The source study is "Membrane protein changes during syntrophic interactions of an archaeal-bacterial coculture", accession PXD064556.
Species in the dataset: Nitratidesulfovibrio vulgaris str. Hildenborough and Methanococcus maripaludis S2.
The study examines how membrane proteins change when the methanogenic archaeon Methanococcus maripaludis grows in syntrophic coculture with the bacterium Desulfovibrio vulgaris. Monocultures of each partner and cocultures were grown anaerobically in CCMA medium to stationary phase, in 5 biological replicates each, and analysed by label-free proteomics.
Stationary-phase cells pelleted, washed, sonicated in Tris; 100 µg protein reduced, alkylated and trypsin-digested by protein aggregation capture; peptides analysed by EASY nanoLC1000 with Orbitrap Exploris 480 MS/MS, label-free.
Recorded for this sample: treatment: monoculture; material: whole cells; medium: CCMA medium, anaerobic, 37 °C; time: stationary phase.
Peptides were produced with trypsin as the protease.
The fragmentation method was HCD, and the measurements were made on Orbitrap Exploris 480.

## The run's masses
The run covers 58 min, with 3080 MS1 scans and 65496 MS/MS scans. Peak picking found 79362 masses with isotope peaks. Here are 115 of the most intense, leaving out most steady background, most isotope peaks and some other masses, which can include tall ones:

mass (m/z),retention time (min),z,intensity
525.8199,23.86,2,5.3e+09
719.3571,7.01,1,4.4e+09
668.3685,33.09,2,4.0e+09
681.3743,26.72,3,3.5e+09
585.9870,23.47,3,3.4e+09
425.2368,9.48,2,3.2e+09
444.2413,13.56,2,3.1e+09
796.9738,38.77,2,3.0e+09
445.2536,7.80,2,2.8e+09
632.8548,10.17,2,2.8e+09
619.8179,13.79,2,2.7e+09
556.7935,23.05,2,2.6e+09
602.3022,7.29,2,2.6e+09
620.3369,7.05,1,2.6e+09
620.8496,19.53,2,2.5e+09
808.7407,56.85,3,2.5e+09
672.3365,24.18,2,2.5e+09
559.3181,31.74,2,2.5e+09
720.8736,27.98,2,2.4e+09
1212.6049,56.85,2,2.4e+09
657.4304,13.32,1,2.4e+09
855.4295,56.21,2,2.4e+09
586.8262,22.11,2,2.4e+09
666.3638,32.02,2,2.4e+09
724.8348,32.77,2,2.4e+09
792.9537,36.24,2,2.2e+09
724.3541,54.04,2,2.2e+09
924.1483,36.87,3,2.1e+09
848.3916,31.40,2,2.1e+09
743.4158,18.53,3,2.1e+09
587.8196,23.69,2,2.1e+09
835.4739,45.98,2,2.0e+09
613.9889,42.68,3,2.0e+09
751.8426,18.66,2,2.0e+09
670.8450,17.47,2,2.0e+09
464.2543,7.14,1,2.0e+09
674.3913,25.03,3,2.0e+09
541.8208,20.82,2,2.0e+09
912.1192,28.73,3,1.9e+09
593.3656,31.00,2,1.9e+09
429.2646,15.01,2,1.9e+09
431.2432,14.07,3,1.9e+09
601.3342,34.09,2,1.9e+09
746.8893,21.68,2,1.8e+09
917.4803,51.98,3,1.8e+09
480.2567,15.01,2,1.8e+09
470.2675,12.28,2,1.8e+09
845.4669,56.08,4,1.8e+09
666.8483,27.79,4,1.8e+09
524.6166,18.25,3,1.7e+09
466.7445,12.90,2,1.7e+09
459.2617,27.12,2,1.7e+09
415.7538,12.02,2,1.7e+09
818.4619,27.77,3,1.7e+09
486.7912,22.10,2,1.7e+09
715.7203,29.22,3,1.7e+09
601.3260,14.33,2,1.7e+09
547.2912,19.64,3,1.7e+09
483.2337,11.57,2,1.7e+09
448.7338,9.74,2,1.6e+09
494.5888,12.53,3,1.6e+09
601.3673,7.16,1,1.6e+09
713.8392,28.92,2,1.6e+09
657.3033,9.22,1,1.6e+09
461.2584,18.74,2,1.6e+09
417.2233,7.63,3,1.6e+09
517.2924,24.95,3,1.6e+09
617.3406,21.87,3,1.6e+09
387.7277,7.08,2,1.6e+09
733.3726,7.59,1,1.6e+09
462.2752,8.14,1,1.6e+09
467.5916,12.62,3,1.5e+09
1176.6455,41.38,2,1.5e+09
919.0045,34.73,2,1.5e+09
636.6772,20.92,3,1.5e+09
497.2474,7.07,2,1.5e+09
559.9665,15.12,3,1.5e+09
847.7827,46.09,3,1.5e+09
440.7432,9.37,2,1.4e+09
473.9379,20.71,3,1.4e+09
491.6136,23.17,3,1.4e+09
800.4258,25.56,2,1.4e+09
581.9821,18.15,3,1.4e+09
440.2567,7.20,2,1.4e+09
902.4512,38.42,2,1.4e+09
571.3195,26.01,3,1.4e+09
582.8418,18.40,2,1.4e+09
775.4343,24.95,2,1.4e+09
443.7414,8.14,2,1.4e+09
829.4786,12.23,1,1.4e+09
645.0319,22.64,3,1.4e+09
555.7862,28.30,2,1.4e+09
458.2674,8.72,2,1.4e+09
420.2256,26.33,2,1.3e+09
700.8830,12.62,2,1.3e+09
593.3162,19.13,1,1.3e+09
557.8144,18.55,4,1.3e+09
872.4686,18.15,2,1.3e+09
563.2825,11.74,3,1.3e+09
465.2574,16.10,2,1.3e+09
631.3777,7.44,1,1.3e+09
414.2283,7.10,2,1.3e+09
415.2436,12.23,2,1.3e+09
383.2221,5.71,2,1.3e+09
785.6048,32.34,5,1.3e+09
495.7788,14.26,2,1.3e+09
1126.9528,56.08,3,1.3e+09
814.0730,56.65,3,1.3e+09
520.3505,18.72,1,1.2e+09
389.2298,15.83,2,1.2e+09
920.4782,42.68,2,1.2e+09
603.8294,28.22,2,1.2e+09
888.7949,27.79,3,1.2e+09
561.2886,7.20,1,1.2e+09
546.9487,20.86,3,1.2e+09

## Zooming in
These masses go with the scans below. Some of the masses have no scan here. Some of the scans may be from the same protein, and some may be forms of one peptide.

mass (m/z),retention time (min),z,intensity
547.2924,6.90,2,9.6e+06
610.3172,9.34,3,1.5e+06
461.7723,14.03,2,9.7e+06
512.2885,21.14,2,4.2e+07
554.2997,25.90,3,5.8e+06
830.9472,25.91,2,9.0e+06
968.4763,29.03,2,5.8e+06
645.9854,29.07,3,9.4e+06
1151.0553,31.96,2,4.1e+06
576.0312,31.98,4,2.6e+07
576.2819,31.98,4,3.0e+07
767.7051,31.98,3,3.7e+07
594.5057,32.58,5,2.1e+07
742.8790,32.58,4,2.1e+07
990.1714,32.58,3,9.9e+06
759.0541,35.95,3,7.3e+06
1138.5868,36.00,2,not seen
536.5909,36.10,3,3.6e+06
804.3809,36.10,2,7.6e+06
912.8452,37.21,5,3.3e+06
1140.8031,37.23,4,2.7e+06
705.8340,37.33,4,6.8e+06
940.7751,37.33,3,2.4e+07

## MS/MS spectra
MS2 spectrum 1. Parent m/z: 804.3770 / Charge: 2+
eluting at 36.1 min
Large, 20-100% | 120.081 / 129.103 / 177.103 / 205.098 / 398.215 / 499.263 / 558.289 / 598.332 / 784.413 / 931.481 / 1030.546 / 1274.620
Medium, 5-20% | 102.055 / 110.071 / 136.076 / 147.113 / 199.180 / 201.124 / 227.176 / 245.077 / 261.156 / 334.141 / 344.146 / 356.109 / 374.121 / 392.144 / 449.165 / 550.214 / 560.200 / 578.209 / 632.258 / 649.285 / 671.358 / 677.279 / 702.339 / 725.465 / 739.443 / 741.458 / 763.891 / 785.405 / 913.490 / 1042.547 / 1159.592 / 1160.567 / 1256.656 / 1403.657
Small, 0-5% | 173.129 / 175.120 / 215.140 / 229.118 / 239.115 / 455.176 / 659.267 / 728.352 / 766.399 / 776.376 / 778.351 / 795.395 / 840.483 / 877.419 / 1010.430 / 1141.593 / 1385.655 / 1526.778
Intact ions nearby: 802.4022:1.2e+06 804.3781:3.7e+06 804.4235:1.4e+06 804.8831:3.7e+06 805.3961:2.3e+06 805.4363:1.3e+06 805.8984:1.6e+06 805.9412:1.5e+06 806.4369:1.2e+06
Likeliest peptide: GFEDEVFWVTHGGK - 0.99
Source protein: Proline--tRNA ligase (proS, Q6LZD3)
Peak annotations:
147.113 y1
261.156 y3
398.215 y4
499.263 y5
598.332 y6
784.413 y7
931.481 y8
1030.546 y9
1159.592 y10
1274.620 y11
1403.657 y12
702.339 y12^2+
205.098 b2
334.141 b3
449.165 b4
578.209 b5
677.279 b6
1010.430 b8
129.103 y1-H2O
766.399 y7-H2O
1385.655 y12-H2O
560.200 b5-H2O
659.267 b6-H2O
177.103 a2
550.214 a5
649.285 a6
173.129 internal-VT-CO
201.124 internal-VT
229.118 internal-EV
239.115 internal-TH
245.077 internal-ED
344.146 internal-DEV
356.109 internal-EDE-H2O
374.121 internal-EDE
392.144 internal-FED
102.055 imm. E
110.071 imm. H
120.081 imm. F

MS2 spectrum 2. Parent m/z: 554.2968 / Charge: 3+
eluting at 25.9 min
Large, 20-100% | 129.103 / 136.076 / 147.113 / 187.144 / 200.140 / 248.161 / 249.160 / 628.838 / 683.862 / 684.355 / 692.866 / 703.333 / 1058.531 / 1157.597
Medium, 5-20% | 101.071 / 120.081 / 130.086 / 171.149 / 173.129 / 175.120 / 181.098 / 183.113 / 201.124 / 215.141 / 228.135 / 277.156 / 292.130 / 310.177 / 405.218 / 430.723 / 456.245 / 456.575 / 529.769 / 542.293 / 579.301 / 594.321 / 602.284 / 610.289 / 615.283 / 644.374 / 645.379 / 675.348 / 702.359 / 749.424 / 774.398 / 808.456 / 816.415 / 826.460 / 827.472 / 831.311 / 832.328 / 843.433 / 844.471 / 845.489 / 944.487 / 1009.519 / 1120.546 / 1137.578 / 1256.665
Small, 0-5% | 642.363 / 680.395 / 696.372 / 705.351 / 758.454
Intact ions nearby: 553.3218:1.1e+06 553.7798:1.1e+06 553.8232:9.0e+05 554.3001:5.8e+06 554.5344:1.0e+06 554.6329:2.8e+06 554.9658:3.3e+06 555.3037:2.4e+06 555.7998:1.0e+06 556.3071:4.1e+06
Likeliest peptide: LYQVVNTFRYETK - 0.99
Source protein: Proline--tRNA ligase (proS, Q6LZD3)
Peak annotations:
147.113 y1
248.161 y2
696.372 y5
843.433 y6
944.487 y7
1058.531 y8
529.769 y8^2+
1157.597 y9
579.301 y9^2+
1256.665 y10
628.838 y10^2+
692.866 y11^2+
774.398 y12^2+
277.156 b2
405.218 b3
129.103 y1-H2O
130.086 y1-NH3
683.862 y11-H2O^2+
684.355 y11-NH3^2+
249.160 a2
200.140 internal-QV-CO
228.135 internal-QV
292.130 internal-YQ
101.071 imm. Q
120.081 imm. F
136.076 imm. Y

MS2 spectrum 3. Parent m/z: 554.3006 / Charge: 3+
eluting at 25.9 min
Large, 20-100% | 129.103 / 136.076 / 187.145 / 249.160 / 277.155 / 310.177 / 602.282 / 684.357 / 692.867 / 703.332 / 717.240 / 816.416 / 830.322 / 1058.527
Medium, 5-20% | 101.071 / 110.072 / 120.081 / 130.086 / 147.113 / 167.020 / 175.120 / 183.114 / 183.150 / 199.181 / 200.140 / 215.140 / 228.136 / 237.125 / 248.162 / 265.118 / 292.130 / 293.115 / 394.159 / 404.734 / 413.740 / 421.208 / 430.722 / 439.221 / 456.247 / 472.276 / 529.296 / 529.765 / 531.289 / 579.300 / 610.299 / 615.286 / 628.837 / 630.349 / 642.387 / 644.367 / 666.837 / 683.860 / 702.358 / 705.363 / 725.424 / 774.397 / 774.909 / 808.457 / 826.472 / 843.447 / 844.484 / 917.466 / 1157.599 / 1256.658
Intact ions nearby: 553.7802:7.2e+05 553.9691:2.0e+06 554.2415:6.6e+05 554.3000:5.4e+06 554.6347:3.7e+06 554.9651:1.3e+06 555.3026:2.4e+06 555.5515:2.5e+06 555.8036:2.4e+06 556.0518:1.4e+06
Same precursor as scan 2 and at about the same time. Shared peaks include that scan's y8, y8^2+, y9, y9^2+, y10, y10^2+, y11^2+ and y12^2+.
Likeliest peptide: LYQVVNTFRYETK - 0.90
Source protein: Proline--tRNA ligase (proS, Q6LZD3)
Peak annotations:
147.113 y1
248.162 y2
843.447 y6
1058.527 y8
529.765 y8^2+
1157.599 y9
579.300 y9^2+
1256.658 y10
628.837 y10^2+
692.867 y11^2+
774.397 y12^2+
277.155 b2
129.103 y1-H2O
130.086 y1-NH3
683.860 y11-H2O^2+
684.357 y11-NH3^2+
249.160 a2
200.140 internal-QV-CO
228.136 internal-QV
265.118 internal-YE-CO
292.130 internal-YQ
293.115 internal-YE
394.159 internal-YET
101.071 imm. Q
120.081 imm. F
136.076 imm. Y
Looks chimeric with: TLKEIGTTLTYEYK (3+), giving b2 215.140, y2 310.177, y3 439.221, b4 472.276, y4 602.282, b6 642.387, y5 703.332, y6 816.416, b8 844.484, y7 917.466

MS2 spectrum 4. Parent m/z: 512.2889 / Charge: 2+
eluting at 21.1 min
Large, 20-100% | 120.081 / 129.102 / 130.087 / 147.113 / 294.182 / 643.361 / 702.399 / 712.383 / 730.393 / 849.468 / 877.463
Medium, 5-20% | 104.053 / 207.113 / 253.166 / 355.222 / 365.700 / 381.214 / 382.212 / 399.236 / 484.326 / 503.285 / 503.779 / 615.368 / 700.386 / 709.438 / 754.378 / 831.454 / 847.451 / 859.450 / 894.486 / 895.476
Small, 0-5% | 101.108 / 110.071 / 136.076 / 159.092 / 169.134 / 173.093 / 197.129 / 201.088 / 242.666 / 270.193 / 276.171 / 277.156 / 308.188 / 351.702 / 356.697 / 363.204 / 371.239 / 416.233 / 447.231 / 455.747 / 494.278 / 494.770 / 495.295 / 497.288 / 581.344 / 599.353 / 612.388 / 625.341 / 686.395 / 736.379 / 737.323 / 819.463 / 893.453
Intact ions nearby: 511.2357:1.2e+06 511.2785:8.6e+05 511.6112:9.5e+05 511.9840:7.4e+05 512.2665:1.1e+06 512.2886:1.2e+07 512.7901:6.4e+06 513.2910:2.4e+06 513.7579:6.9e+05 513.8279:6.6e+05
Likeliest peptide: LREIMSFK - 0.99
Source protein: Proline--tRNA ligase (proS, Q6LZD3)
Peak annotations:
147.113 y1
294.182 y2
381.214 y3
625.341 y5
754.378 y6
455.747 y7^2+
270.193 b2
399.236 b3
643.361 b5
730.393 b6
365.700 b6^2+
877.463 b7
129.102 y1-H2O
130.087 y1-NH3
276.171 y2-H2O
277.156 y2-NH3
363.204 y3-H2O
736.379 y6-H2O
893.453 y7-NH3
447.231 y7-NH3^2+
253.166 b2-NH3
382.212 b3-NH3
495.295 b4-NH3
712.383 b6-H2O
356.697 b6-H2O^2+
859.450 b7-H2O
371.239 a3
615.368 a5
702.399 a6
849.468 a7
503.285 prec-H2O^2+
503.779 prec-NH3^2+
101.108 imm. K
104.053 imm. M
120.081 imm. F

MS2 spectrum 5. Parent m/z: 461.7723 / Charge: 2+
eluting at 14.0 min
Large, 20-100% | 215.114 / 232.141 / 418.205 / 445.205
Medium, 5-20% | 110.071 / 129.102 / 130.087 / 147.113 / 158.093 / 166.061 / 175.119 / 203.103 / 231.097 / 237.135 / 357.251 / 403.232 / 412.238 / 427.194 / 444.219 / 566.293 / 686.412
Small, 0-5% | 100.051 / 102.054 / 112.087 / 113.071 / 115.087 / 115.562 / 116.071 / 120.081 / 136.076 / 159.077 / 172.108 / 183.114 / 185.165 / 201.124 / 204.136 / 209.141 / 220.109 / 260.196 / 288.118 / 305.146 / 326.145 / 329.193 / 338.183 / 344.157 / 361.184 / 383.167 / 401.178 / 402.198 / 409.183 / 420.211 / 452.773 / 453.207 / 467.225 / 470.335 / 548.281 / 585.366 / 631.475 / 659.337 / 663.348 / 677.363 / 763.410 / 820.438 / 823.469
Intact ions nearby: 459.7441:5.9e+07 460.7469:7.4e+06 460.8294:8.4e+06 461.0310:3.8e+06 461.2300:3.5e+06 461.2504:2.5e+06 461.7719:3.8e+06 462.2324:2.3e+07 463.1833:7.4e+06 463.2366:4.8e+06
Likeliest peptide: VHTDLPLK - 0.99
Source protein: Proline--tRNA ligase (proS, Q6LZD3)
Peak annotations:
147.113 y1
260.196 y2
357.251 y3
470.335 y4
585.366 y5
686.412 y6
823.469 y7
412.238 y7^2+
237.135 b2
338.183 b3
453.207 b4
566.293 b5
663.348 b6
129.102 y1-H2O
130.087 y1-NH3
403.232 y7-H2O^2+
548.281 b5-H2O
209.141 a2
467.225 internal-HTDL
110.071 imm. H

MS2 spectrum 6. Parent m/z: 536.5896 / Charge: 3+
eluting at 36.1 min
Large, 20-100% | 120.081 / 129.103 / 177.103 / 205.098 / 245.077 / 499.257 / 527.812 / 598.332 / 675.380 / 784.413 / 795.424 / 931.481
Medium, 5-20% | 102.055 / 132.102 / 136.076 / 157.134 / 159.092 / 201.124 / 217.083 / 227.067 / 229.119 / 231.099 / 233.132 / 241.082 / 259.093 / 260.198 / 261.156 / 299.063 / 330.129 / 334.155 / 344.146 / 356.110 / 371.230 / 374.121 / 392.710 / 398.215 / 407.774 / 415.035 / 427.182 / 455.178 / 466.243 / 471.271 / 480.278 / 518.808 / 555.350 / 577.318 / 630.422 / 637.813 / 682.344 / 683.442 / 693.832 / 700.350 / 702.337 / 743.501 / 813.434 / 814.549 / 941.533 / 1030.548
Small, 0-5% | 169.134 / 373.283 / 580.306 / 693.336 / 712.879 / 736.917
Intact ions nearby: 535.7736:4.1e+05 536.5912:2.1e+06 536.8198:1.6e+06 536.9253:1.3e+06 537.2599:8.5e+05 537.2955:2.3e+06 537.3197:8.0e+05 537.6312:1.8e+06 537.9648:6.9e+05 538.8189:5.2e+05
The same neutral mass as scan 1, at another charge and at about the same time. Recurring here: scan 1's y3, y4, y5, y6, y7, y8, y9 and y12^2+.
Likeliest peptide: GFEDEVFWVTHGGK - 0.99
Source protein: Proline--tRNA ligase (proS, Q6LZD3)
Peak annotations:
261.156 y3
398.215 y4
499.257 y5
598.332 y6
784.413 y7
392.710 y7^2+
931.481 y8
466.243 y8^2+
1030.548 y9
580.306 y10^2+
637.813 y11^2+
702.337 y12^2+
205.098 b2
129.103 y1-H2O
693.336 y12-H2O^2+
177.103 a2
201.124 internal-VT
217.083 internal-ED-CO
227.067 internal-ED-H2O
229.119 internal-EV
245.077 internal-ED
334.155 internal-FW
344.146 internal-DEV
356.110 internal-EDE-H2O
374.121 internal-EDE
102.055 imm. E
120.081 imm. F
159.092 imm. W
693.832 y12-H2O^2+ M+1

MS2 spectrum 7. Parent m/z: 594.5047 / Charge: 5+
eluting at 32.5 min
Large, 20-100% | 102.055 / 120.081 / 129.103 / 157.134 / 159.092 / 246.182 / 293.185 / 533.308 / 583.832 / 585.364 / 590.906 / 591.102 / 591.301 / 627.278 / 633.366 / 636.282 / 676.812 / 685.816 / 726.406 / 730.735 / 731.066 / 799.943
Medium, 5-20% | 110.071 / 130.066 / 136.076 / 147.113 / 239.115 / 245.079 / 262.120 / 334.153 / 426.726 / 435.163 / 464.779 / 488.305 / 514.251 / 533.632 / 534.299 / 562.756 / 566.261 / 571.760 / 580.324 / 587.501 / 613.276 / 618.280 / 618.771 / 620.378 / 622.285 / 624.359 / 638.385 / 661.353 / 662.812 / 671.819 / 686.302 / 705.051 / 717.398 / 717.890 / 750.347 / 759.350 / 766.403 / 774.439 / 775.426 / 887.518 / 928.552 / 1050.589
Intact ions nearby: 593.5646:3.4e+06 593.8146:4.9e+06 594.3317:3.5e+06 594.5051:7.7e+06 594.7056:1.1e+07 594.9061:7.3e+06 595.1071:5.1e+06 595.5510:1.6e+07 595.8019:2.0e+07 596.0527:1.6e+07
Likeliest peptide: EGEHIKGFEDEVFWVTHGGKTPLEVK - 0.99
Source protein: Proline--tRNA ligase (proS, Q6LZD3)
Peak annotations:
147.113 y1
246.182 y2
488.305 y4
585.364 y5
293.185 y5^2+
928.552 y9
464.779 y9^2+
533.308 y10^2+
583.832 y11^2+
633.366 y12^2+
726.406 y13^2+
799.943 y14^2+
533.632 y14^3+
566.261 b5
514.251 b9^2+
571.760 b10^2+
636.282 b11^2+
685.816 b12^2+
759.350 b13^2+
129.103 y1-H2O
624.359 y12-H2O^2+
717.398 y13-H2O^2+
717.890 y13-NH3^2+
435.163 b4-H2O
562.756 b10-H2O^2+
627.278 b11-H2O^2+
676.812 b12-H2O^2+
750.347 b13-H2O^2+
102.055 a1
590.906 prec-H2O^5+
591.102 prec-NH3^5+
239.115 internal-TH
245.079 internal-ED
334.153 internal-FW
110.071 imm. H
120.081 imm. F
159.092 imm. W
591.301 prec-NH3^5+ M+1

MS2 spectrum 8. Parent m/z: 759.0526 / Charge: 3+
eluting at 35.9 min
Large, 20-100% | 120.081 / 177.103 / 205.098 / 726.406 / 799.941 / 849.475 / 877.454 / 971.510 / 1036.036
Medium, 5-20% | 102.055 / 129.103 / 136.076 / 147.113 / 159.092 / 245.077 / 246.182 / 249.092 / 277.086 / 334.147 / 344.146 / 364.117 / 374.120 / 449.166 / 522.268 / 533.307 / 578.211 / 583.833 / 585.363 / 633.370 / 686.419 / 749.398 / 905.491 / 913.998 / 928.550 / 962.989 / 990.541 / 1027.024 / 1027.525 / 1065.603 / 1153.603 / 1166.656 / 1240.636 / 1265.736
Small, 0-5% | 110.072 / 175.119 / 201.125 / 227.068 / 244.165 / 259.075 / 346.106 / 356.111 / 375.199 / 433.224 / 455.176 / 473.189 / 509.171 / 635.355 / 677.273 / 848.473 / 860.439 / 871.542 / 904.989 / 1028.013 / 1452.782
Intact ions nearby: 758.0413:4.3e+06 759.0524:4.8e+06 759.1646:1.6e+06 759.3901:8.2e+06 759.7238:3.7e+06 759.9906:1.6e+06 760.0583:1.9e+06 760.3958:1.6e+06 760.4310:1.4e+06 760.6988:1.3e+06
Against scan 6, this peptide measures about 667.39 Da heavier. Recurring here: that scan's b2. Moved by the same mass, divided by the ion's charge: scan 6's y3 to 928.550 (y9 here), y4 to 1065.603 (y10 here), y5 to 1166.656 (y11 here), y6 to 1265.736 (y12 here), y7^2+ to 726.406 (y13^2+ here).
Likeliest peptide: GFEDEVFWVTHGGKTPLEVK - 0.99
Source protein: Proline--tRNA ligase (proS, Q6LZD3)
Peak annotations:
147.113 y1
246.182 y2
585.363 y5
928.550 y9
1065.603 y10
533.307 y10^2+
1166.656 y11
583.833 y11^2+
1265.736 y12
633.370 y12^2+
726.406 y13^2+
799.941 y14^2+
849.475 y15^2+
913.998 y16^2+
971.510 y17^2+
1036.036 y18^2+
205.098 b2
449.166 b4
578.211 b5
677.273 b6
129.103 y1-H2O
904.989 y16-H2O^2+
905.491 y16-NH3^2+
962.989 y17-NH3^2+
1027.024 y18-H2O^2+
1027.525 y18-NH3^2+
177.103 a2
201.125 internal-VT
227.068 internal-ED-H2O
245.077 internal-ED
344.146 internal-DEV
356.111 internal-EDE-H2O
374.120 internal-EDE
433.224 internal-VFW
473.189 internal-EDEV
102.055 imm. E
110.072 imm. H
120.081 imm. F
159.092 imm. W
Looks chimeric with: M[+15.9949]ESYIQNLFAER (2+), giving y1 175.119, b2 277.086, b3 364.117, y3 375.199, y4 522.268, y5 635.355, y6 749.398, y7 877.454, y8 990.541, y9 1153.603, y10 1240.636

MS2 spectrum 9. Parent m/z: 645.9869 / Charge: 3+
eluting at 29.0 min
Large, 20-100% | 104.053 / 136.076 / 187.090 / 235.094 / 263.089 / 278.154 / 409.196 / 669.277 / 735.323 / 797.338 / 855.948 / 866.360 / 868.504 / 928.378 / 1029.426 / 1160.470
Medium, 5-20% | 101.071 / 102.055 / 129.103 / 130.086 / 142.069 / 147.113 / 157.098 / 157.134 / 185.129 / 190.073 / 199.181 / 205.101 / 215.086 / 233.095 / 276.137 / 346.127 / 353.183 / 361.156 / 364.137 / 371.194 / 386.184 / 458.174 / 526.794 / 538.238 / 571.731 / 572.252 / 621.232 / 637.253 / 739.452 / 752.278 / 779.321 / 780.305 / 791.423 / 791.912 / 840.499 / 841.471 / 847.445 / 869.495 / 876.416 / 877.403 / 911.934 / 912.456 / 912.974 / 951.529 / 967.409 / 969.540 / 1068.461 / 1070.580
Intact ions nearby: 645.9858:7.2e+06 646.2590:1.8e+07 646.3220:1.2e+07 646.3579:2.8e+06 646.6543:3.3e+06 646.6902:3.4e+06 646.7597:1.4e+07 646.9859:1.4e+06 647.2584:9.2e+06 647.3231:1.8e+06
Likeliest peptide: LALRPTSETTMYYMMK - 0.99
Source protein: Proline--tRNA ligase (proS, Q6LZD3)
Peak annotations:
147.113 y1
278.154 y2
409.196 y3
205.101 y3^2+
572.252 y4
735.323 y5
866.360 y6
967.409 y7
1068.461 y8
876.416 y14^2+
911.934 y15^2+
185.129 b2
739.452 b7
969.540 b9
1070.580 b10
129.103 y1-H2O
130.086 y1-NH3
951.529 b9-H2O
526.794 b10-H2O^2+
157.134 a2
458.174 internal-MYY
102.055 imm. E
104.053 imm. M
136.076 imm. Y
Looks chimeric with: MMTMQMEMMK (2+), giving b2 263.089, b3 364.137, y4 538.238, y5 669.277, y6 797.338, y7 928.378, y8 1029.426, y9 1160.470

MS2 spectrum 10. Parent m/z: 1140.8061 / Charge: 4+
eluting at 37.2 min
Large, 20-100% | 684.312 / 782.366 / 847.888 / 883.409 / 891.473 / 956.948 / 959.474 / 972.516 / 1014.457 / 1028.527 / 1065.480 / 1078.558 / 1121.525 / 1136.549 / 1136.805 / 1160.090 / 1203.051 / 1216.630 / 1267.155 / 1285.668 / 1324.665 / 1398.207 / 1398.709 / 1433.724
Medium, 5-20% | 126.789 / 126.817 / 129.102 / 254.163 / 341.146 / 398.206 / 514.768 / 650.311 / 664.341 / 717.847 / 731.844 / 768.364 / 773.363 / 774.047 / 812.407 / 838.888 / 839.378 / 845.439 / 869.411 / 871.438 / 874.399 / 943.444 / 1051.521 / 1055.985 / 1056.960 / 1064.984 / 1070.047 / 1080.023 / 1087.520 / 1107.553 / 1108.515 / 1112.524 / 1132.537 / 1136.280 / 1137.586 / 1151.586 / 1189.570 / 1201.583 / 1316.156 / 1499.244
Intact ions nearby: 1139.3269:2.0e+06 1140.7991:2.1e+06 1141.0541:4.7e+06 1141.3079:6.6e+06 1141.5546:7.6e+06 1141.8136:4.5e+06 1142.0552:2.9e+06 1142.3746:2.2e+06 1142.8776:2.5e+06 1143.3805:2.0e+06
Likeliest peptide: RPEWDKFPGADYTMAFDTIYPDGKTMQIGTVHNLGQNFAK - 0.90
Source protein: Proline--tRNA ligase (proS, Q6LZD3)
Peak annotations:
664.341 y6
891.473 y8
1028.527 y9
514.768 y9^2+
1285.668 y12
972.516 y18^2+
1078.558 y20^2+
1160.090 y21^2+
1216.630 y22^2+
1267.155 y23^2+
1324.665 y24^2+
1398.207 y25^2+
1433.724 y26^2+
1499.244 y27^2+
254.163 b2
684.312 b5
812.407 b6
959.474 b7
650.311 b11^2+
731.844 b12^2+
782.366 b13^2+
847.888 b14^2+
883.409 b15^2+
956.948 b16^2+
1014.457 b17^2+
1064.984 b18^2+
1121.525 b19^2+
1203.051 b20^2+
129.102 y1-H2O
871.438 y16-NH3^2+
1070.047 y20-NH3^2+
1151.586 y21-NH3^2+
1316.156 y24-NH3^2+
773.363 b13-H2O^2+
838.888 b14-H2O^2+
839.378 b14-NH3^2+
874.399 b15-H2O^2+
1055.985 b18-H2O^2+
1112.524 b19-H2O^2+
1136.549 prec-NH3^4+
341.146 internal-PGAD
398.206 internal-PDGK
1065.480 b18^2+ M+1
1136.805 prec-NH3^4+ M+1
1398.709 y25^2+ M+1

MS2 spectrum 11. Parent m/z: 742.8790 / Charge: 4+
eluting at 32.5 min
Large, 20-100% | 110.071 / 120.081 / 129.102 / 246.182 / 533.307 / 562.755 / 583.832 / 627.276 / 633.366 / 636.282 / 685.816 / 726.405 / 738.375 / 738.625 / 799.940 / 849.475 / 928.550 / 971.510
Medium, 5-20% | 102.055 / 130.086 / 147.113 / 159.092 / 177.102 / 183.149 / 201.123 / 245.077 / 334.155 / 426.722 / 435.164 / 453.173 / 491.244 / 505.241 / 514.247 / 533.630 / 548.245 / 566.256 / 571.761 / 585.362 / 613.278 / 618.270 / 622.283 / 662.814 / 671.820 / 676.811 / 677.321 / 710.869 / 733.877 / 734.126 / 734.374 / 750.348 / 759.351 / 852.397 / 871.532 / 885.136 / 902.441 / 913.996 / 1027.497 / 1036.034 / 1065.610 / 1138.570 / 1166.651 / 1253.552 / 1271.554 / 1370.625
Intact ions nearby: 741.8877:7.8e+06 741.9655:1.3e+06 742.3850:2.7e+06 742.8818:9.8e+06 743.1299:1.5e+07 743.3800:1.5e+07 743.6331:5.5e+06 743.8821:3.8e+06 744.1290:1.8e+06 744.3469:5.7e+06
Same neutral mass as scan 7, at another charge and at about the same time. Shared peaks include that scan's y5, y9, y10^2+, y11^2+, y12^2+, y13^2+, y14^2+ and y14^3+.
Likeliest peptide: EGEHIKGFEDEVFWVTHGGKTPLEVK - 0.99
Source protein: Proline--tRNA ligase (proS, Q6LZD3)
Peak annotations:
147.113 y1
246.182 y2
585.362 y5
871.532 y8
928.550 y9
1065.610 y10
533.307 y10^2+
1166.651 y11
583.832 y11^2+
633.366 y12^2+
726.405 y13^2+
799.940 y14^2+
533.630 y14^3+
849.475 y15^2+
913.996 y16^2+
971.510 y17^2+
1036.034 y18^2+
885.136 y23^3+
453.173 b4
566.256 b5
514.247 b9^2+
571.761 b10^2+
1271.554 b11
636.282 b11^2+
1370.625 b12
685.816 b12^2+
759.351 b13^2+
852.397 b14^2+
129.102 y1-H2O
130.086 y1-NH3
435.164 b4-H2O
548.245 b5-H2O
677.321 b6-NH3
505.241 b9-H2O^2+
562.755 b10-H2O^2+
1253.552 b11-H2O
627.276 b11-H2O^2+
676.811 b12-H2O^2+
750.348 b13-H2O^2+
102.055 a1
738.375 prec-H2O^4+
738.625 prec-NH3^4+
201.123 internal-VT
245.077 internal-ED
334.155 internal-FW
110.071 imm. H
120.081 imm. F
159.092 imm. W

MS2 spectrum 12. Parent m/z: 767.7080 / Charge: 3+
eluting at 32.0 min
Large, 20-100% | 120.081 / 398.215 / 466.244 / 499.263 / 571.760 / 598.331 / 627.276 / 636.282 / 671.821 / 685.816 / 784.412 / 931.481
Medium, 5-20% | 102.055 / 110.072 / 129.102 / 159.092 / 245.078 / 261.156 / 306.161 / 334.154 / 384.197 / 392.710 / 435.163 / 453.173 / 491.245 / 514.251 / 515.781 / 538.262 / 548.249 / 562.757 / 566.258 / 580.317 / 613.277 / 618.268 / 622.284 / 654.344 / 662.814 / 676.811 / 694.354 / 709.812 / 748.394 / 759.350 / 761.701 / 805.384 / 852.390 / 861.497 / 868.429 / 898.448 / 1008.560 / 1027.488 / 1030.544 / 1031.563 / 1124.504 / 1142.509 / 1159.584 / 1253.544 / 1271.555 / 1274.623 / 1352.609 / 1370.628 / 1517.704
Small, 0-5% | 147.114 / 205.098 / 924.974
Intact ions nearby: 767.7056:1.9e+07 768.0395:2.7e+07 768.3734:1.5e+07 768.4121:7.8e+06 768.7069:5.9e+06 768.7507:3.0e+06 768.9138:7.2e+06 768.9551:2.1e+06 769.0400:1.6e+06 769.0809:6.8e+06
Compared with scan 11, this peptide measures about 667.38 Da lighter. Shared peaks include scan 11's b10^2+, b11, b11^2+, b12, b12^2+, b13^2+, b14^2+ and y1. Moved by the same mass, divided by the ion's charge: that scan's y10 to 398.215 (y4 here), y11 to 499.263 (y5 here), y13^2+ to 392.710 (y7^2+ here), y14^2+ to 466.244 (y8^2+ here), y15^2+ to 515.781 (y9^2+ here).
Likeliest peptide: EGEHIKGFEDEVFWVTHGGK - 0.99
Source protein: Proline--tRNA ligase (proS, Q6LZD3)
Peak annotations:
147.114 y1
261.156 y3
398.215 y4
499.263 y5
598.331 y6
784.412 y7
392.710 y7^2+
931.481 y8
466.244 y8^2+
1030.544 y9
515.781 y9^2+
1159.584 y10
1274.623 y11
868.429 y15^2+
924.974 y16^2+
453.173 b4
566.258 b5
694.354 b6
898.448 b8
1027.488 b9
514.251 b9^2+
1142.509 b10
571.760 b10^2+
1271.555 b11
636.282 b11^2+
1370.628 b12
685.816 b12^2+
1517.704 b13
759.350 b13^2+
852.390 b14^2+
129.102 y1-H2O
580.317 y6-H2O
384.197 y7-NH3^2+
435.163 b4-H2O
548.249 b5-H2O
1124.504 b10-H2O
562.757 b10-H2O^2+
1253.544 b11-H2O
627.276 b11-H2O^2+
1352.609 b12-H2O
676.811 b12-H2O^2+
102.055 a1
538.262 a5
761.701 prec-H2O^3+
205.098 internal-GF
245.078 internal-ED
306.161 internal-FW-CO
334.154 internal-FW
110.072 imm. H
120.081 imm. F
159.092 imm. W

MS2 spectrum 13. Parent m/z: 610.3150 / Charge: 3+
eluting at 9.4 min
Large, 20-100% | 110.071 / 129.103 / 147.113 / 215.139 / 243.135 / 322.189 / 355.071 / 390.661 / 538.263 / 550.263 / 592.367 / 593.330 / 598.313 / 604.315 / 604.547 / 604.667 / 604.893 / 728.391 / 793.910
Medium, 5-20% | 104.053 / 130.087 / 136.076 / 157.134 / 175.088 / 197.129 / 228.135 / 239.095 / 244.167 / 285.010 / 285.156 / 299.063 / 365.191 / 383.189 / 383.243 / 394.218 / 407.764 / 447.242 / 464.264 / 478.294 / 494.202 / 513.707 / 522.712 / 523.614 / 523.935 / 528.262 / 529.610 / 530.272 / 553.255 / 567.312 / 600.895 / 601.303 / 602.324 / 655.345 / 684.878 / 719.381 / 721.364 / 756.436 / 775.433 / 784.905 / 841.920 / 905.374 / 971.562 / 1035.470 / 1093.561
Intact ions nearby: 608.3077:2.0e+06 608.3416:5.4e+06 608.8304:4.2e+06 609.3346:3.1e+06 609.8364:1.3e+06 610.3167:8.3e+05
Likeliest peptide: EIMSFKEAHTAHATKK - 0.85; something else - 0.15
Source protein: Proline--tRNA ligase (proS, Q6LZD3)
Peak annotations:
147.113 y1
756.436 y7
684.878 y12^2+
728.391 y13^2+
793.910 y14^2+
529.610 y14^3+
243.135 b2
841.920 b15^2+
129.103 y1-H2O
130.087 y1-NH3
719.381 y13-H2O^2+
784.905 y14-H2O^2+
215.139 a2
604.315 prec-H2O^3+
104.053 imm. M
110.071 imm. H

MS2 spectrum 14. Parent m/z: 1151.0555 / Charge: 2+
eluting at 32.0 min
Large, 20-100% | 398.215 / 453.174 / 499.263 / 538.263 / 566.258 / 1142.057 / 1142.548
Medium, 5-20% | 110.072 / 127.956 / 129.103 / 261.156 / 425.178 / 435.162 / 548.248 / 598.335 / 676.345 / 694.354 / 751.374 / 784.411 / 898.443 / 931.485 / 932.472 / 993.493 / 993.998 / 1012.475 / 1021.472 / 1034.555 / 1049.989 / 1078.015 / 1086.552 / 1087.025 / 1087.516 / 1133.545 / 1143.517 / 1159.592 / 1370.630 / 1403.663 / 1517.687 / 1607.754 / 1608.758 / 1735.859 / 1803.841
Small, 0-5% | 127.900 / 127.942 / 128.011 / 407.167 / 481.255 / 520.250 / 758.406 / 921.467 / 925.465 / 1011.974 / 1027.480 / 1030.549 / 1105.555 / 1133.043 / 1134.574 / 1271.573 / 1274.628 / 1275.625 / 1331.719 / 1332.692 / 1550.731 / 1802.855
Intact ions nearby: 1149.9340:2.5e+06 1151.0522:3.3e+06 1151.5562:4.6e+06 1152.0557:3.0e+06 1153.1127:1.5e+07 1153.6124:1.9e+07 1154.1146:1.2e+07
Same neutral mass as scan 12, in a different charge state and at about the same time. Recurring here: that scan's y4, y5, y6, y7, y8, y9, y10 and y11.
Likeliest peptide: EGEHIKGFEDEVFWVTHGGK - 0.99
Source protein: Proline--tRNA ligase (proS, Q6LZD3)
Peak annotations:
261.156 y3
398.215 y4
499.263 y5
598.335 y6
784.411 y7
931.485 y8
1030.549 y9
1159.592 y10
1274.628 y11
1403.663 y12
1550.731 y13
1607.754 y14
1735.859 y15
993.493 y17^2+
453.174 b4
566.258 b5
694.354 b6
751.374 b7
898.443 b8
1027.480 b9
1271.573 b11
1370.630 b12
1517.687 b13
1802.855 b15
129.103 y1-H2O
481.255 y5-H2O
435.162 b4-H2O
548.248 b5-H2O
676.345 b6-H2O
1011.974 b17-H2O^2+
1012.475 b17-NH3^2+
425.178 a4
538.263 a5
1142.057 prec-H2O^2+
1142.548 prec-NH3^2+
110.072 imm. H
993.998 y17^2+ M+1
1275.625 y11 M+1
1608.758 y14 M+1

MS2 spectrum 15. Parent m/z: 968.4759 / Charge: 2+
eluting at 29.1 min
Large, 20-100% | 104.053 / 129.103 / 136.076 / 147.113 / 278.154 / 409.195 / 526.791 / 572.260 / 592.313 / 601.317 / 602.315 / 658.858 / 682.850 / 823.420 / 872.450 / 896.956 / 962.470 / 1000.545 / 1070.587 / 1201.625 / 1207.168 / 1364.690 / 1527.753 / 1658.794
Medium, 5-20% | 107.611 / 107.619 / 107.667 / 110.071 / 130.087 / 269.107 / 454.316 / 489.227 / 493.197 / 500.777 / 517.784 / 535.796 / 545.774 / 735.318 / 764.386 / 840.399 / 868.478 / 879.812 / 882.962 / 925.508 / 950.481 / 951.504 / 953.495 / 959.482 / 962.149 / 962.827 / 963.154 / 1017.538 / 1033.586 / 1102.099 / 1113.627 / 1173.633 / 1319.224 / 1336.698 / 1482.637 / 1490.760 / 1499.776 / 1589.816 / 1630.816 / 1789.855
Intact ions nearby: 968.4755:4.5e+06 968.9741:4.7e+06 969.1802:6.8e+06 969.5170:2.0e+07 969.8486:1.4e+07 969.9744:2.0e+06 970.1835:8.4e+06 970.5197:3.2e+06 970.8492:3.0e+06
Same neutral mass as scan 9, at another charge and at about the same time. Recurring here: that scan's b10, y1, y2, y3, y4 and y5.
Likeliest peptide: LALRPTSETTMYYMMK - 0.99
Source protein: Proline--tRNA ligase (proS, Q6LZD3)
Peak annotations:
147.113 y1
278.154 y2
409.195 y3
572.260 y4
735.318 y5
1482.637 y12
454.316 b4
1070.587 b10
535.796 b10^2+
1201.625 b11
601.317 b11^2+
1364.690 b12
682.850 b12^2+
1527.753 b13
764.386 b13^2+
1658.794 b14
129.103 y1-H2O
130.087 y1-NH3
526.791 b10-H2O^2+
592.313 b11-H2O^2+
1173.633 a11
1336.698 a12
104.053 imm. M
136.076 imm. Y

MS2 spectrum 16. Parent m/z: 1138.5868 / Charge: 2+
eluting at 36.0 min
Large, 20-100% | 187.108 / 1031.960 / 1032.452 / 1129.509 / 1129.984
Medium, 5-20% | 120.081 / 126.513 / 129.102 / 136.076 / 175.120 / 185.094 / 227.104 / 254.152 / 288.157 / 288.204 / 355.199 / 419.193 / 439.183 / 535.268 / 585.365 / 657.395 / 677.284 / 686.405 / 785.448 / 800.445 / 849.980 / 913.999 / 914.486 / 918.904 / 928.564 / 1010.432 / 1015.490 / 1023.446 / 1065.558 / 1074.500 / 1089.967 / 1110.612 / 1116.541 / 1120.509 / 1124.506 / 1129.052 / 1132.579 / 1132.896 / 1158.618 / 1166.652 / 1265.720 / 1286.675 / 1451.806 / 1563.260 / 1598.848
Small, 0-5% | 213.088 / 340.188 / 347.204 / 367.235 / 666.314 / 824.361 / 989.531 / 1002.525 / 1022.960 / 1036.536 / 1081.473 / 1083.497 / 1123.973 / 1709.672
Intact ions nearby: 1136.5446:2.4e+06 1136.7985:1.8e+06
Likeliest peptide: GFEDEVFWVTHGGKTPLEVK picked at isotope +1 - 0.90
Source protein: Proline--tRNA ligase (proS, Q6LZD3)
Peak annotations:
585.365 y5
686.405 y6
928.564 y9
1166.652 y11
1265.720 y12
1451.806 y13
1598.848 y14
913.999 y16^2+
677.284 b6
824.361 b7
1010.432 b8
1015.490 b18^2+
129.102 y1-H2O
1129.052 prec-H2O^2+
120.081 imm. F

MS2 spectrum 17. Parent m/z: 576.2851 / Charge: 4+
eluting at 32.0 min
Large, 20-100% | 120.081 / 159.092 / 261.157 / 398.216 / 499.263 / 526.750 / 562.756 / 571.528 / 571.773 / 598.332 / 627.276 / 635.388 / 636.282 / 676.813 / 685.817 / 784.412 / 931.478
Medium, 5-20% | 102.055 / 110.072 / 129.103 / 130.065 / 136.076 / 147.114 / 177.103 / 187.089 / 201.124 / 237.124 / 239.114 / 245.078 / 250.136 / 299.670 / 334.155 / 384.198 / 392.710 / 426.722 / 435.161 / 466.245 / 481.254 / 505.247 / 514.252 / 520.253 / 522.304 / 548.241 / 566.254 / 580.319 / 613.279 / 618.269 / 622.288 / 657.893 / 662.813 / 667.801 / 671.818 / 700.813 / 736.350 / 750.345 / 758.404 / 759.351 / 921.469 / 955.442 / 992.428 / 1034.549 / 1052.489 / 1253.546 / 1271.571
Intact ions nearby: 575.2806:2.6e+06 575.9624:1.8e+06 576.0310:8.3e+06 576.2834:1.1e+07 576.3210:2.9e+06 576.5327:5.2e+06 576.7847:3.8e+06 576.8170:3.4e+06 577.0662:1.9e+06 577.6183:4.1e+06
Likeliest peptide: EGEHIKGFEDEVFWVTHGGK picked at isotope +1 - 0.99
Source protein: Proline--tRNA ligase (proS, Q6LZD3)
Peak annotations:
147.114 y1
261.157 y3
398.216 y4
499.263 y5
250.136 y5^2+
598.332 y6
299.670 y6^2+
784.412 y7
392.710 y7^2+
931.478 y8
466.245 y8^2+
566.254 b5
514.252 b9^2+
636.282 b11^2+
685.817 b12^2+
759.351 b13^2+
129.103 y1-H2O
481.254 y5-H2O
580.319 y6-H2O
384.198 y7-NH3^2+
435.161 b4-H2O
505.247 b9-H2O^2+
562.756 b10-H2O^2+
1253.546 b11-H2O
627.276 b11-H2O^2+
676.813 b12-H2O^2+
750.345 b13-H2O^2+
102.055 a1
571.528 prec-H2O^4+
571.773 prec-NH3^4+
201.124 internal-VT
239.114 internal-TH
245.078 internal-ED
334.155 internal-FW
110.072 imm. H
120.081 imm. F
159.092 imm. W

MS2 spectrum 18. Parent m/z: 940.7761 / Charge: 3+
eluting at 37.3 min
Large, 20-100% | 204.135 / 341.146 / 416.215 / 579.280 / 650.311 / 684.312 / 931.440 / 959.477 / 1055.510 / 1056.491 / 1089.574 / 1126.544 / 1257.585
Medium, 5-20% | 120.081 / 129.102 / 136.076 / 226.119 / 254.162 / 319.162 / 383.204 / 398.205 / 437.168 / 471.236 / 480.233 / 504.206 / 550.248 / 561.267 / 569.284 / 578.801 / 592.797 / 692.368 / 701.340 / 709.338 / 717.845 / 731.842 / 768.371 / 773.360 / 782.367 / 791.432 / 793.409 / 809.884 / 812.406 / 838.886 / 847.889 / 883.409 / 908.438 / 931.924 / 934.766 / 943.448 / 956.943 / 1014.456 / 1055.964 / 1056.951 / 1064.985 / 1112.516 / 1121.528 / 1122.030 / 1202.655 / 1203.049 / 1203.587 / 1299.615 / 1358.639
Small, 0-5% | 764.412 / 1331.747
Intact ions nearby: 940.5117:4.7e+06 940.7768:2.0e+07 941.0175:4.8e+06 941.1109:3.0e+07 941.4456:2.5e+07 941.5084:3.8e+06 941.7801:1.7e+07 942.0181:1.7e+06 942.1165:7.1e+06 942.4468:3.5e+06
Relative to scan 10, this peptide measures about 1739.89 Da lighter. The peaks in common include scan 10's b13^2+, b14^2+, b15^2+, b16^2+, b17^2+, b18^2+, b19^2+ and b20^2+.
Likeliest peptide: RPEWDKFPGADYTMAFDTIYPDGK - 0.99
Source protein: Proline--tRNA ligase (proS, Q6LZD3)
Peak annotations:
204.135 y2
319.162 y3
416.215 y4
579.280 y5
692.368 y6
793.409 y7
908.438 y8
1055.510 y9
1126.544 y10
1257.585 y11
1358.639 y12
254.162 b2
383.204 b3
569.284 b4
684.312 b5
812.406 b6
959.477 b7
592.797 b10^2+
1299.615 b11
650.311 b11^2+
731.842 b12^2+
782.367 b13^2+
847.889 b14^2+
883.409 b15^2+
956.943 b16^2+
1014.456 b17^2+
1064.985 b18^2+
1121.528 b19^2+
1203.049 b20^2+
129.102 y1-H2O
398.205 y4-H2O
561.267 y5-H2O
471.236 b7-H2O^2+
773.360 b13-H2O^2+
838.886 b14-H2O^2+
1055.964 b18-H2O^2+
1112.516 b19-H2O^2+
934.766 prec-H2O^3+
226.119 internal-PGA
341.146 internal-PGAD
120.081 imm. F
136.076 imm. Y
1122.030 b19^2+ M+1
Looks chimeric with: SSDFIKIPIDHFFSVK (2+), giving b4 437.168, y6 764.412, b7 791.432, y9 1089.574, y10 1202.655

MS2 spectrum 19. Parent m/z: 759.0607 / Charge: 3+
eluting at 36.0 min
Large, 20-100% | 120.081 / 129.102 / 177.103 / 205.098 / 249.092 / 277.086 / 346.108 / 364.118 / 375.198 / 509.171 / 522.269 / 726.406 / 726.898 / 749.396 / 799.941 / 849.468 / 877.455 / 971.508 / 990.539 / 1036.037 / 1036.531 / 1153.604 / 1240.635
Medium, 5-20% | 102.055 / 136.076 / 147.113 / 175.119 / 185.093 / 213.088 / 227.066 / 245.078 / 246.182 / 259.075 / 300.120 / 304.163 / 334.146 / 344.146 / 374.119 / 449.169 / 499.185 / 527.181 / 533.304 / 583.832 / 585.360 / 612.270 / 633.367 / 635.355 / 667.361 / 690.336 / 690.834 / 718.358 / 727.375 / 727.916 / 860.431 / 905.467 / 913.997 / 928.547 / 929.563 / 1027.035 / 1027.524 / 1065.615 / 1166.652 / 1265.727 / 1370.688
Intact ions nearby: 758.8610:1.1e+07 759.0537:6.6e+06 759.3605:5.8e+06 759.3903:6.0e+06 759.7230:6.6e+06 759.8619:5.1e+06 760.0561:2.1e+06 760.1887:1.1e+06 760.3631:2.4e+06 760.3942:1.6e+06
Same precursor as scan 8 and at about the same time. Recurring here: that scan's y12, y12^2+, y13^2+, y14^2+, y15^2+, y16^2+, y17^2+ and y18^2+.
Likeliest peptide: GFEDEVFWVTHGGKTPLEVK - 0.90
Source protein: Proline--tRNA ligase (proS, Q6LZD3)
Peak annotations:
147.113 y1
246.182 y2
585.360 y5
928.547 y9
1065.615 y10
533.304 y10^2+
1166.652 y11
583.832 y11^2+
1265.727 y12
633.367 y12^2+
726.406 y13^2+
799.941 y14^2+
849.468 y15^2+
913.997 y16^2+
971.508 y17^2+
1036.037 y18^2+
205.098 b2
449.169 b4
129.102 y1-H2O
1027.035 y18-H2O^2+
1027.524 y18-NH3^2+
177.103 a2
344.146 internal-DEV
374.119 internal-EDE
102.055 imm. E
120.081 imm. F
1036.531 y18^2+ M+1
Looks chimeric with: M[+15.9949]ESYIQNLFAER (2+), giving y1 175.119, b2 277.086, y2 304.163, b3 364.118, y3 375.198, y4 522.269, b4 527.181, y5 635.355, y6 749.396, y7 877.455, y8 990.539, y9 1153.604, y10 1240.635

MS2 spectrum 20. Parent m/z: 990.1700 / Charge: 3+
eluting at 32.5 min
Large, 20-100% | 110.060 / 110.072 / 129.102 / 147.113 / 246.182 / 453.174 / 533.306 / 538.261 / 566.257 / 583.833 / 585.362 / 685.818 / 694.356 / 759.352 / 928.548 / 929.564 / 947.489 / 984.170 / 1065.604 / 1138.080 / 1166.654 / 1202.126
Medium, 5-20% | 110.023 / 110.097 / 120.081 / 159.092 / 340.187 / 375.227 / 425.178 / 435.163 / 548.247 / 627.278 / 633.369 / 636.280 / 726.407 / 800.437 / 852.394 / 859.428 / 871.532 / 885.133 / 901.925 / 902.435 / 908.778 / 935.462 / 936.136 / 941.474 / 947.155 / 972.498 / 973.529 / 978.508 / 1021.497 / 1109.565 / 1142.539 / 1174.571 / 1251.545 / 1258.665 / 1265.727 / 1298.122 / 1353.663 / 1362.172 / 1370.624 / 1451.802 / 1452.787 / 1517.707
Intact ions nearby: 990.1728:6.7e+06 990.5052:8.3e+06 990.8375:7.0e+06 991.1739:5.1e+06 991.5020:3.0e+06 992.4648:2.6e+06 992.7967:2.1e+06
The same neutral mass as scan 7, in a different charge state and at about the same time. Shared peaks include that scan's y1, y2, y5, y9, y10^2+, y11^2+, y12^2+ and y13^2+.
Likeliest peptide: EGEHIKGFEDEVFWVTHGGKTPLEVK - 0.99
Source protein: Proline--tRNA ligase (proS, Q6LZD3)
Peak annotations:
147.113 y1
246.182 y2
375.227 y3
585.362 y5
871.532 y8
928.548 y9
1065.604 y10
533.306 y10^2+
1166.654 y11
583.833 y11^2+
1265.727 y12
633.369 y12^2+
1451.802 y13
726.407 y13^2+
1109.565 y19^2+
1138.080 y20^2+
1202.126 y21^2+
1258.665 y22^2+
885.133 y23^3+
947.155 y25^3+
453.174 b4
566.257 b5
694.356 b6
636.280 b11^2+
1370.624 b12
685.818 b12^2+
1517.707 b13
759.352 b13^2+
852.394 b14^2+
901.925 b15^2+
1362.172 b24^2+
129.102 y1-H2O
435.163 b4-H2O
548.247 b5-H2O
627.278 b11-H2O^2+
1353.663 b24-NH3^2+
425.178 a4
538.261 a5
984.170 prec-H2O^3+
340.187 internal-PLE
110.072 imm. H
120.081 imm. F
159.092 imm. W
902.435 b15^2+ M+1
947.489 y25^3+ M+1

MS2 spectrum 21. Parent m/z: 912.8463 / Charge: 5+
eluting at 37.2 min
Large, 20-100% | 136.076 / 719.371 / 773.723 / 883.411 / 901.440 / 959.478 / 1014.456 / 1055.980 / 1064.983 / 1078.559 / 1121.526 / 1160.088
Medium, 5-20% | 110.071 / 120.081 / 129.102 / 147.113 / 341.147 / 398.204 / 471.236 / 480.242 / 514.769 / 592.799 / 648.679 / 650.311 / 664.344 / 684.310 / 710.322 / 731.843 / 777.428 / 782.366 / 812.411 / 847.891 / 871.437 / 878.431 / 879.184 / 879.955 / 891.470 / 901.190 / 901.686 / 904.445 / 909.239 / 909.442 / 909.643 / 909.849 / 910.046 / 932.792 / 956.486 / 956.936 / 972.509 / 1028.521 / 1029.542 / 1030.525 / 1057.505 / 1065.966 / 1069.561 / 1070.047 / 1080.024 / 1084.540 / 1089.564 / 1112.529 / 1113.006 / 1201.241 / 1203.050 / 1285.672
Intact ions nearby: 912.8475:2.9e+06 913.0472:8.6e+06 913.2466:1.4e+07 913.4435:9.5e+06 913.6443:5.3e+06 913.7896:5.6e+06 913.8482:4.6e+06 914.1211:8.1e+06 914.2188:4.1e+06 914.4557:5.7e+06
Same neutral mass as scan 10, in a different charge state and at about the same time. The peaks in common include scan 10's y6, y8, y9, y9^2+, y12, y18^2+, y20^2+ and y21^2+.
Likeliest peptide: RPEWDKFPGADYTMAFDTIYPDGKTMQIGTVHNLGQNFAK - 0.98
Source protein: Proline--tRNA ligase (proS, Q6LZD3)
Peak annotations:
147.113 y1
664.344 y6
777.428 y7
891.470 y8
1028.521 y9
514.769 y9^2+
1285.672 y12
879.955 y16^2+
972.509 y18^2+
648.679 y18^3+
1078.559 y20^2+
719.371 y20^3+
1160.088 y21^2+
773.723 y21^3+
1201.241 y33^3+
684.310 b5
812.411 b6
959.478 b7
480.242 b7^2+
592.799 b10^2+
650.311 b11^2+
731.843 b12^2+
782.366 b13^2+
847.891 b14^2+
883.411 b15^2+
956.936 b16^2+
1014.456 b17^2+
1064.983 b18^2+
710.322 b18^3+
1121.526 b19^2+
1203.050 b20^2+
129.102 y1-H2O
871.437 y16-NH3^2+
1069.561 y20-H2O^2+
1070.047 y20-NH3^2+
471.236 b7-H2O^2+
1055.980 b18-H2O^2+
1112.529 b19-H2O^2+
1113.006 b19-NH3^2+
909.239 prec-H2O^5+
909.442 prec-NH3^5+
341.147 internal-PGAD
398.204 internal-PDGK
110.071 imm. H
120.081 imm. F
136.076 imm. Y
909.643 prec-NH3^5+ M+1
909.849 prec-NH3^5+ M+2
910.046 prec-NH3^5+ M+3

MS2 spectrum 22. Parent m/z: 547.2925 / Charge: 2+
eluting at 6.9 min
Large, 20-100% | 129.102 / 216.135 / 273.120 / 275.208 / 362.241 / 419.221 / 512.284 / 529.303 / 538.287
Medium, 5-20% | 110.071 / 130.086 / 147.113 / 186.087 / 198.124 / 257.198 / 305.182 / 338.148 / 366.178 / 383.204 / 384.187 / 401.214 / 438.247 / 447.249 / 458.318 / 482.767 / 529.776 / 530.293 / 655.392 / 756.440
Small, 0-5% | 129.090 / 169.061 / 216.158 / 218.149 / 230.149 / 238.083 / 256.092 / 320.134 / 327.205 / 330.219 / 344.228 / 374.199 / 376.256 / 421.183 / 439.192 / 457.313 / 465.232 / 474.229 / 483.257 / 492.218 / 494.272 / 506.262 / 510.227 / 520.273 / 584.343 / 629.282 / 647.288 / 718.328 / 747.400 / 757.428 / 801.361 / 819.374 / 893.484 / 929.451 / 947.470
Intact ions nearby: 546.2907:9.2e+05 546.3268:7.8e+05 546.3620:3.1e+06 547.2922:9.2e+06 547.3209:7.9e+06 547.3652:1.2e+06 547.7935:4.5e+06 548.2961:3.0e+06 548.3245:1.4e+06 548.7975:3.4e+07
Likeliest peptide: EAHTAHATKK - 0.99
Source protein: Proline--tRNA ligase (proS, Q6LZD3)
Peak annotations:
147.113 y1
275.208 y2
376.256 y3
584.343 y5
655.392 y6
756.440 y7
893.484 y8
447.249 y8^2+
482.767 y9^2+
338.148 b3
439.192 b4
510.227 b5
647.288 b6
718.328 b7
819.374 b8
947.470 b9
474.229 b9^2+
129.102 y1-H2O
130.086 y1-NH3
257.198 y2-H2O
438.247 y8-H2O^2+
320.134 b3-H2O
421.183 b4-H2O
492.218 b5-H2O
629.282 b6-H2O
801.361 b8-H2O
929.451 b9-H2O
465.232 b9-H2O^2+
538.287 prec-H2O^2+
110.071 imm. H

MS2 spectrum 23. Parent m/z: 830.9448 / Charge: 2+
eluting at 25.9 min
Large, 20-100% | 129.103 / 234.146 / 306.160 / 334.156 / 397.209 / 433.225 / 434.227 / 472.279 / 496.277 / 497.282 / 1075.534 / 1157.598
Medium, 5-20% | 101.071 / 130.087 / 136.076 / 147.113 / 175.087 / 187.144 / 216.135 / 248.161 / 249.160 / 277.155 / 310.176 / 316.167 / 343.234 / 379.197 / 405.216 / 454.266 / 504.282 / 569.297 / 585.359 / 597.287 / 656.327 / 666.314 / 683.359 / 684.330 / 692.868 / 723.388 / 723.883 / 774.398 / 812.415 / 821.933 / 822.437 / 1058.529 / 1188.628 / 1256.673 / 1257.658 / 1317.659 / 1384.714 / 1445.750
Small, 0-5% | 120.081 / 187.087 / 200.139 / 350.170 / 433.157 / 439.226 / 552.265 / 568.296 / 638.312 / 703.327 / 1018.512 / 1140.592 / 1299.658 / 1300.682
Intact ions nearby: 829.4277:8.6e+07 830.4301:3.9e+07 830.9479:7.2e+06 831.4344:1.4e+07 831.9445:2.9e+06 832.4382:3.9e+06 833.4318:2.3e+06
The same neutral mass as scan 3, at another charge and at about the same time. Recurring here: scan 3's b2, y1, y2, y8, y9, y10, y11^2+ and y12^2+.
Likeliest peptide: LYQVVNTFRYETK - 0.98
Source protein: Proline--tRNA ligase (proS, Q6LZD3)
Peak annotations:
147.113 y1
248.161 y2
1058.529 y8
1157.598 y9
1256.673 y10
1384.714 y11
692.868 y11^2+
774.398 y12^2+
277.155 b2
405.216 b3
504.282 b4
129.103 y1-H2O
130.087 y1-NH3
249.160 a2
821.933 prec-H2O^2+
101.071 imm. Q
120.081 imm. F
136.076 imm. Y
822.437 prec-H2O^2+ M+1

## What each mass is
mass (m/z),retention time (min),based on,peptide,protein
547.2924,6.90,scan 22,EAHTAHATKK,proS
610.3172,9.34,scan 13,EIMSFKEAHTAHATKK,proS
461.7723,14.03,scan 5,VHTDLPLK,proS
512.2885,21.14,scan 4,LREIMSFK,proS
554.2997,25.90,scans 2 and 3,LYQVVNTFRYETK,proS
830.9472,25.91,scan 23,LYQVVNTFRYETK,proS
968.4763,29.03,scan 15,LALRPTSETTMYYMMK,proS
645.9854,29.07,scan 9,LALRPTSETTMYYMMK,proS
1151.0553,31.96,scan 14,EGEHIKGFEDEVFWVTHGGK,proS
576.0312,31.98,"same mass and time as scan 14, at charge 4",EGEHIKGFEDEVFWVTHGGK,proS
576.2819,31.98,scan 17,EGEHIKGFEDEVFWVTHGGK picked at isotope +1,proS
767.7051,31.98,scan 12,EGEHIKGFEDEVFWVTHGGK,proS
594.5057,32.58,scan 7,EGEHIKGFEDEVFWVTHGGKTPLEVK,proS
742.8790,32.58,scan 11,EGEHIKGFEDEVFWVTHGGKTPLEVK,proS
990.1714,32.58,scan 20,EGEHIKGFEDEVFWVTHGGKTPLEVK,proS
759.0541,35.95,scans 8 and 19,GFEDEVFWVTHGGKTPLEVK,proS
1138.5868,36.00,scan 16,GFEDEVFWVTHGGKTPLEVK picked at isotope +1,proS
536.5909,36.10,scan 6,GFEDEVFWVTHGGK,proS
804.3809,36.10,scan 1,GFEDEVFWVTHGGK,proS
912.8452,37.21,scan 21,RPEWDKFPGADYTMAFDTIYPDGKTMQIGTVHNLGQNFAK,proS
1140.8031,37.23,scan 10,RPEWDKFPGADYTMAFDTIYPDGKTMQIGTVHNLGQNFAK,proS
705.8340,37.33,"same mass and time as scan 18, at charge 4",RPEWDKFPGADYTMAFDTIYPDGK,proS
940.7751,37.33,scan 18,RPEWDKFPGADYTMAFDTIYPDGK,proS

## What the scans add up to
- Scans 1, 2, 3, 4, 5, 6, 7, 8, 9, 10, 11, 12, 13, 14, 15, 16, 17, 18, 19, 20, 21, 22 and 23: 12 peptides of Proline--tRNA ligase (proS, Q6LZD3). These scans cover residues 70-111, 116-136, 144-161 and 190-229 of its 460 residues.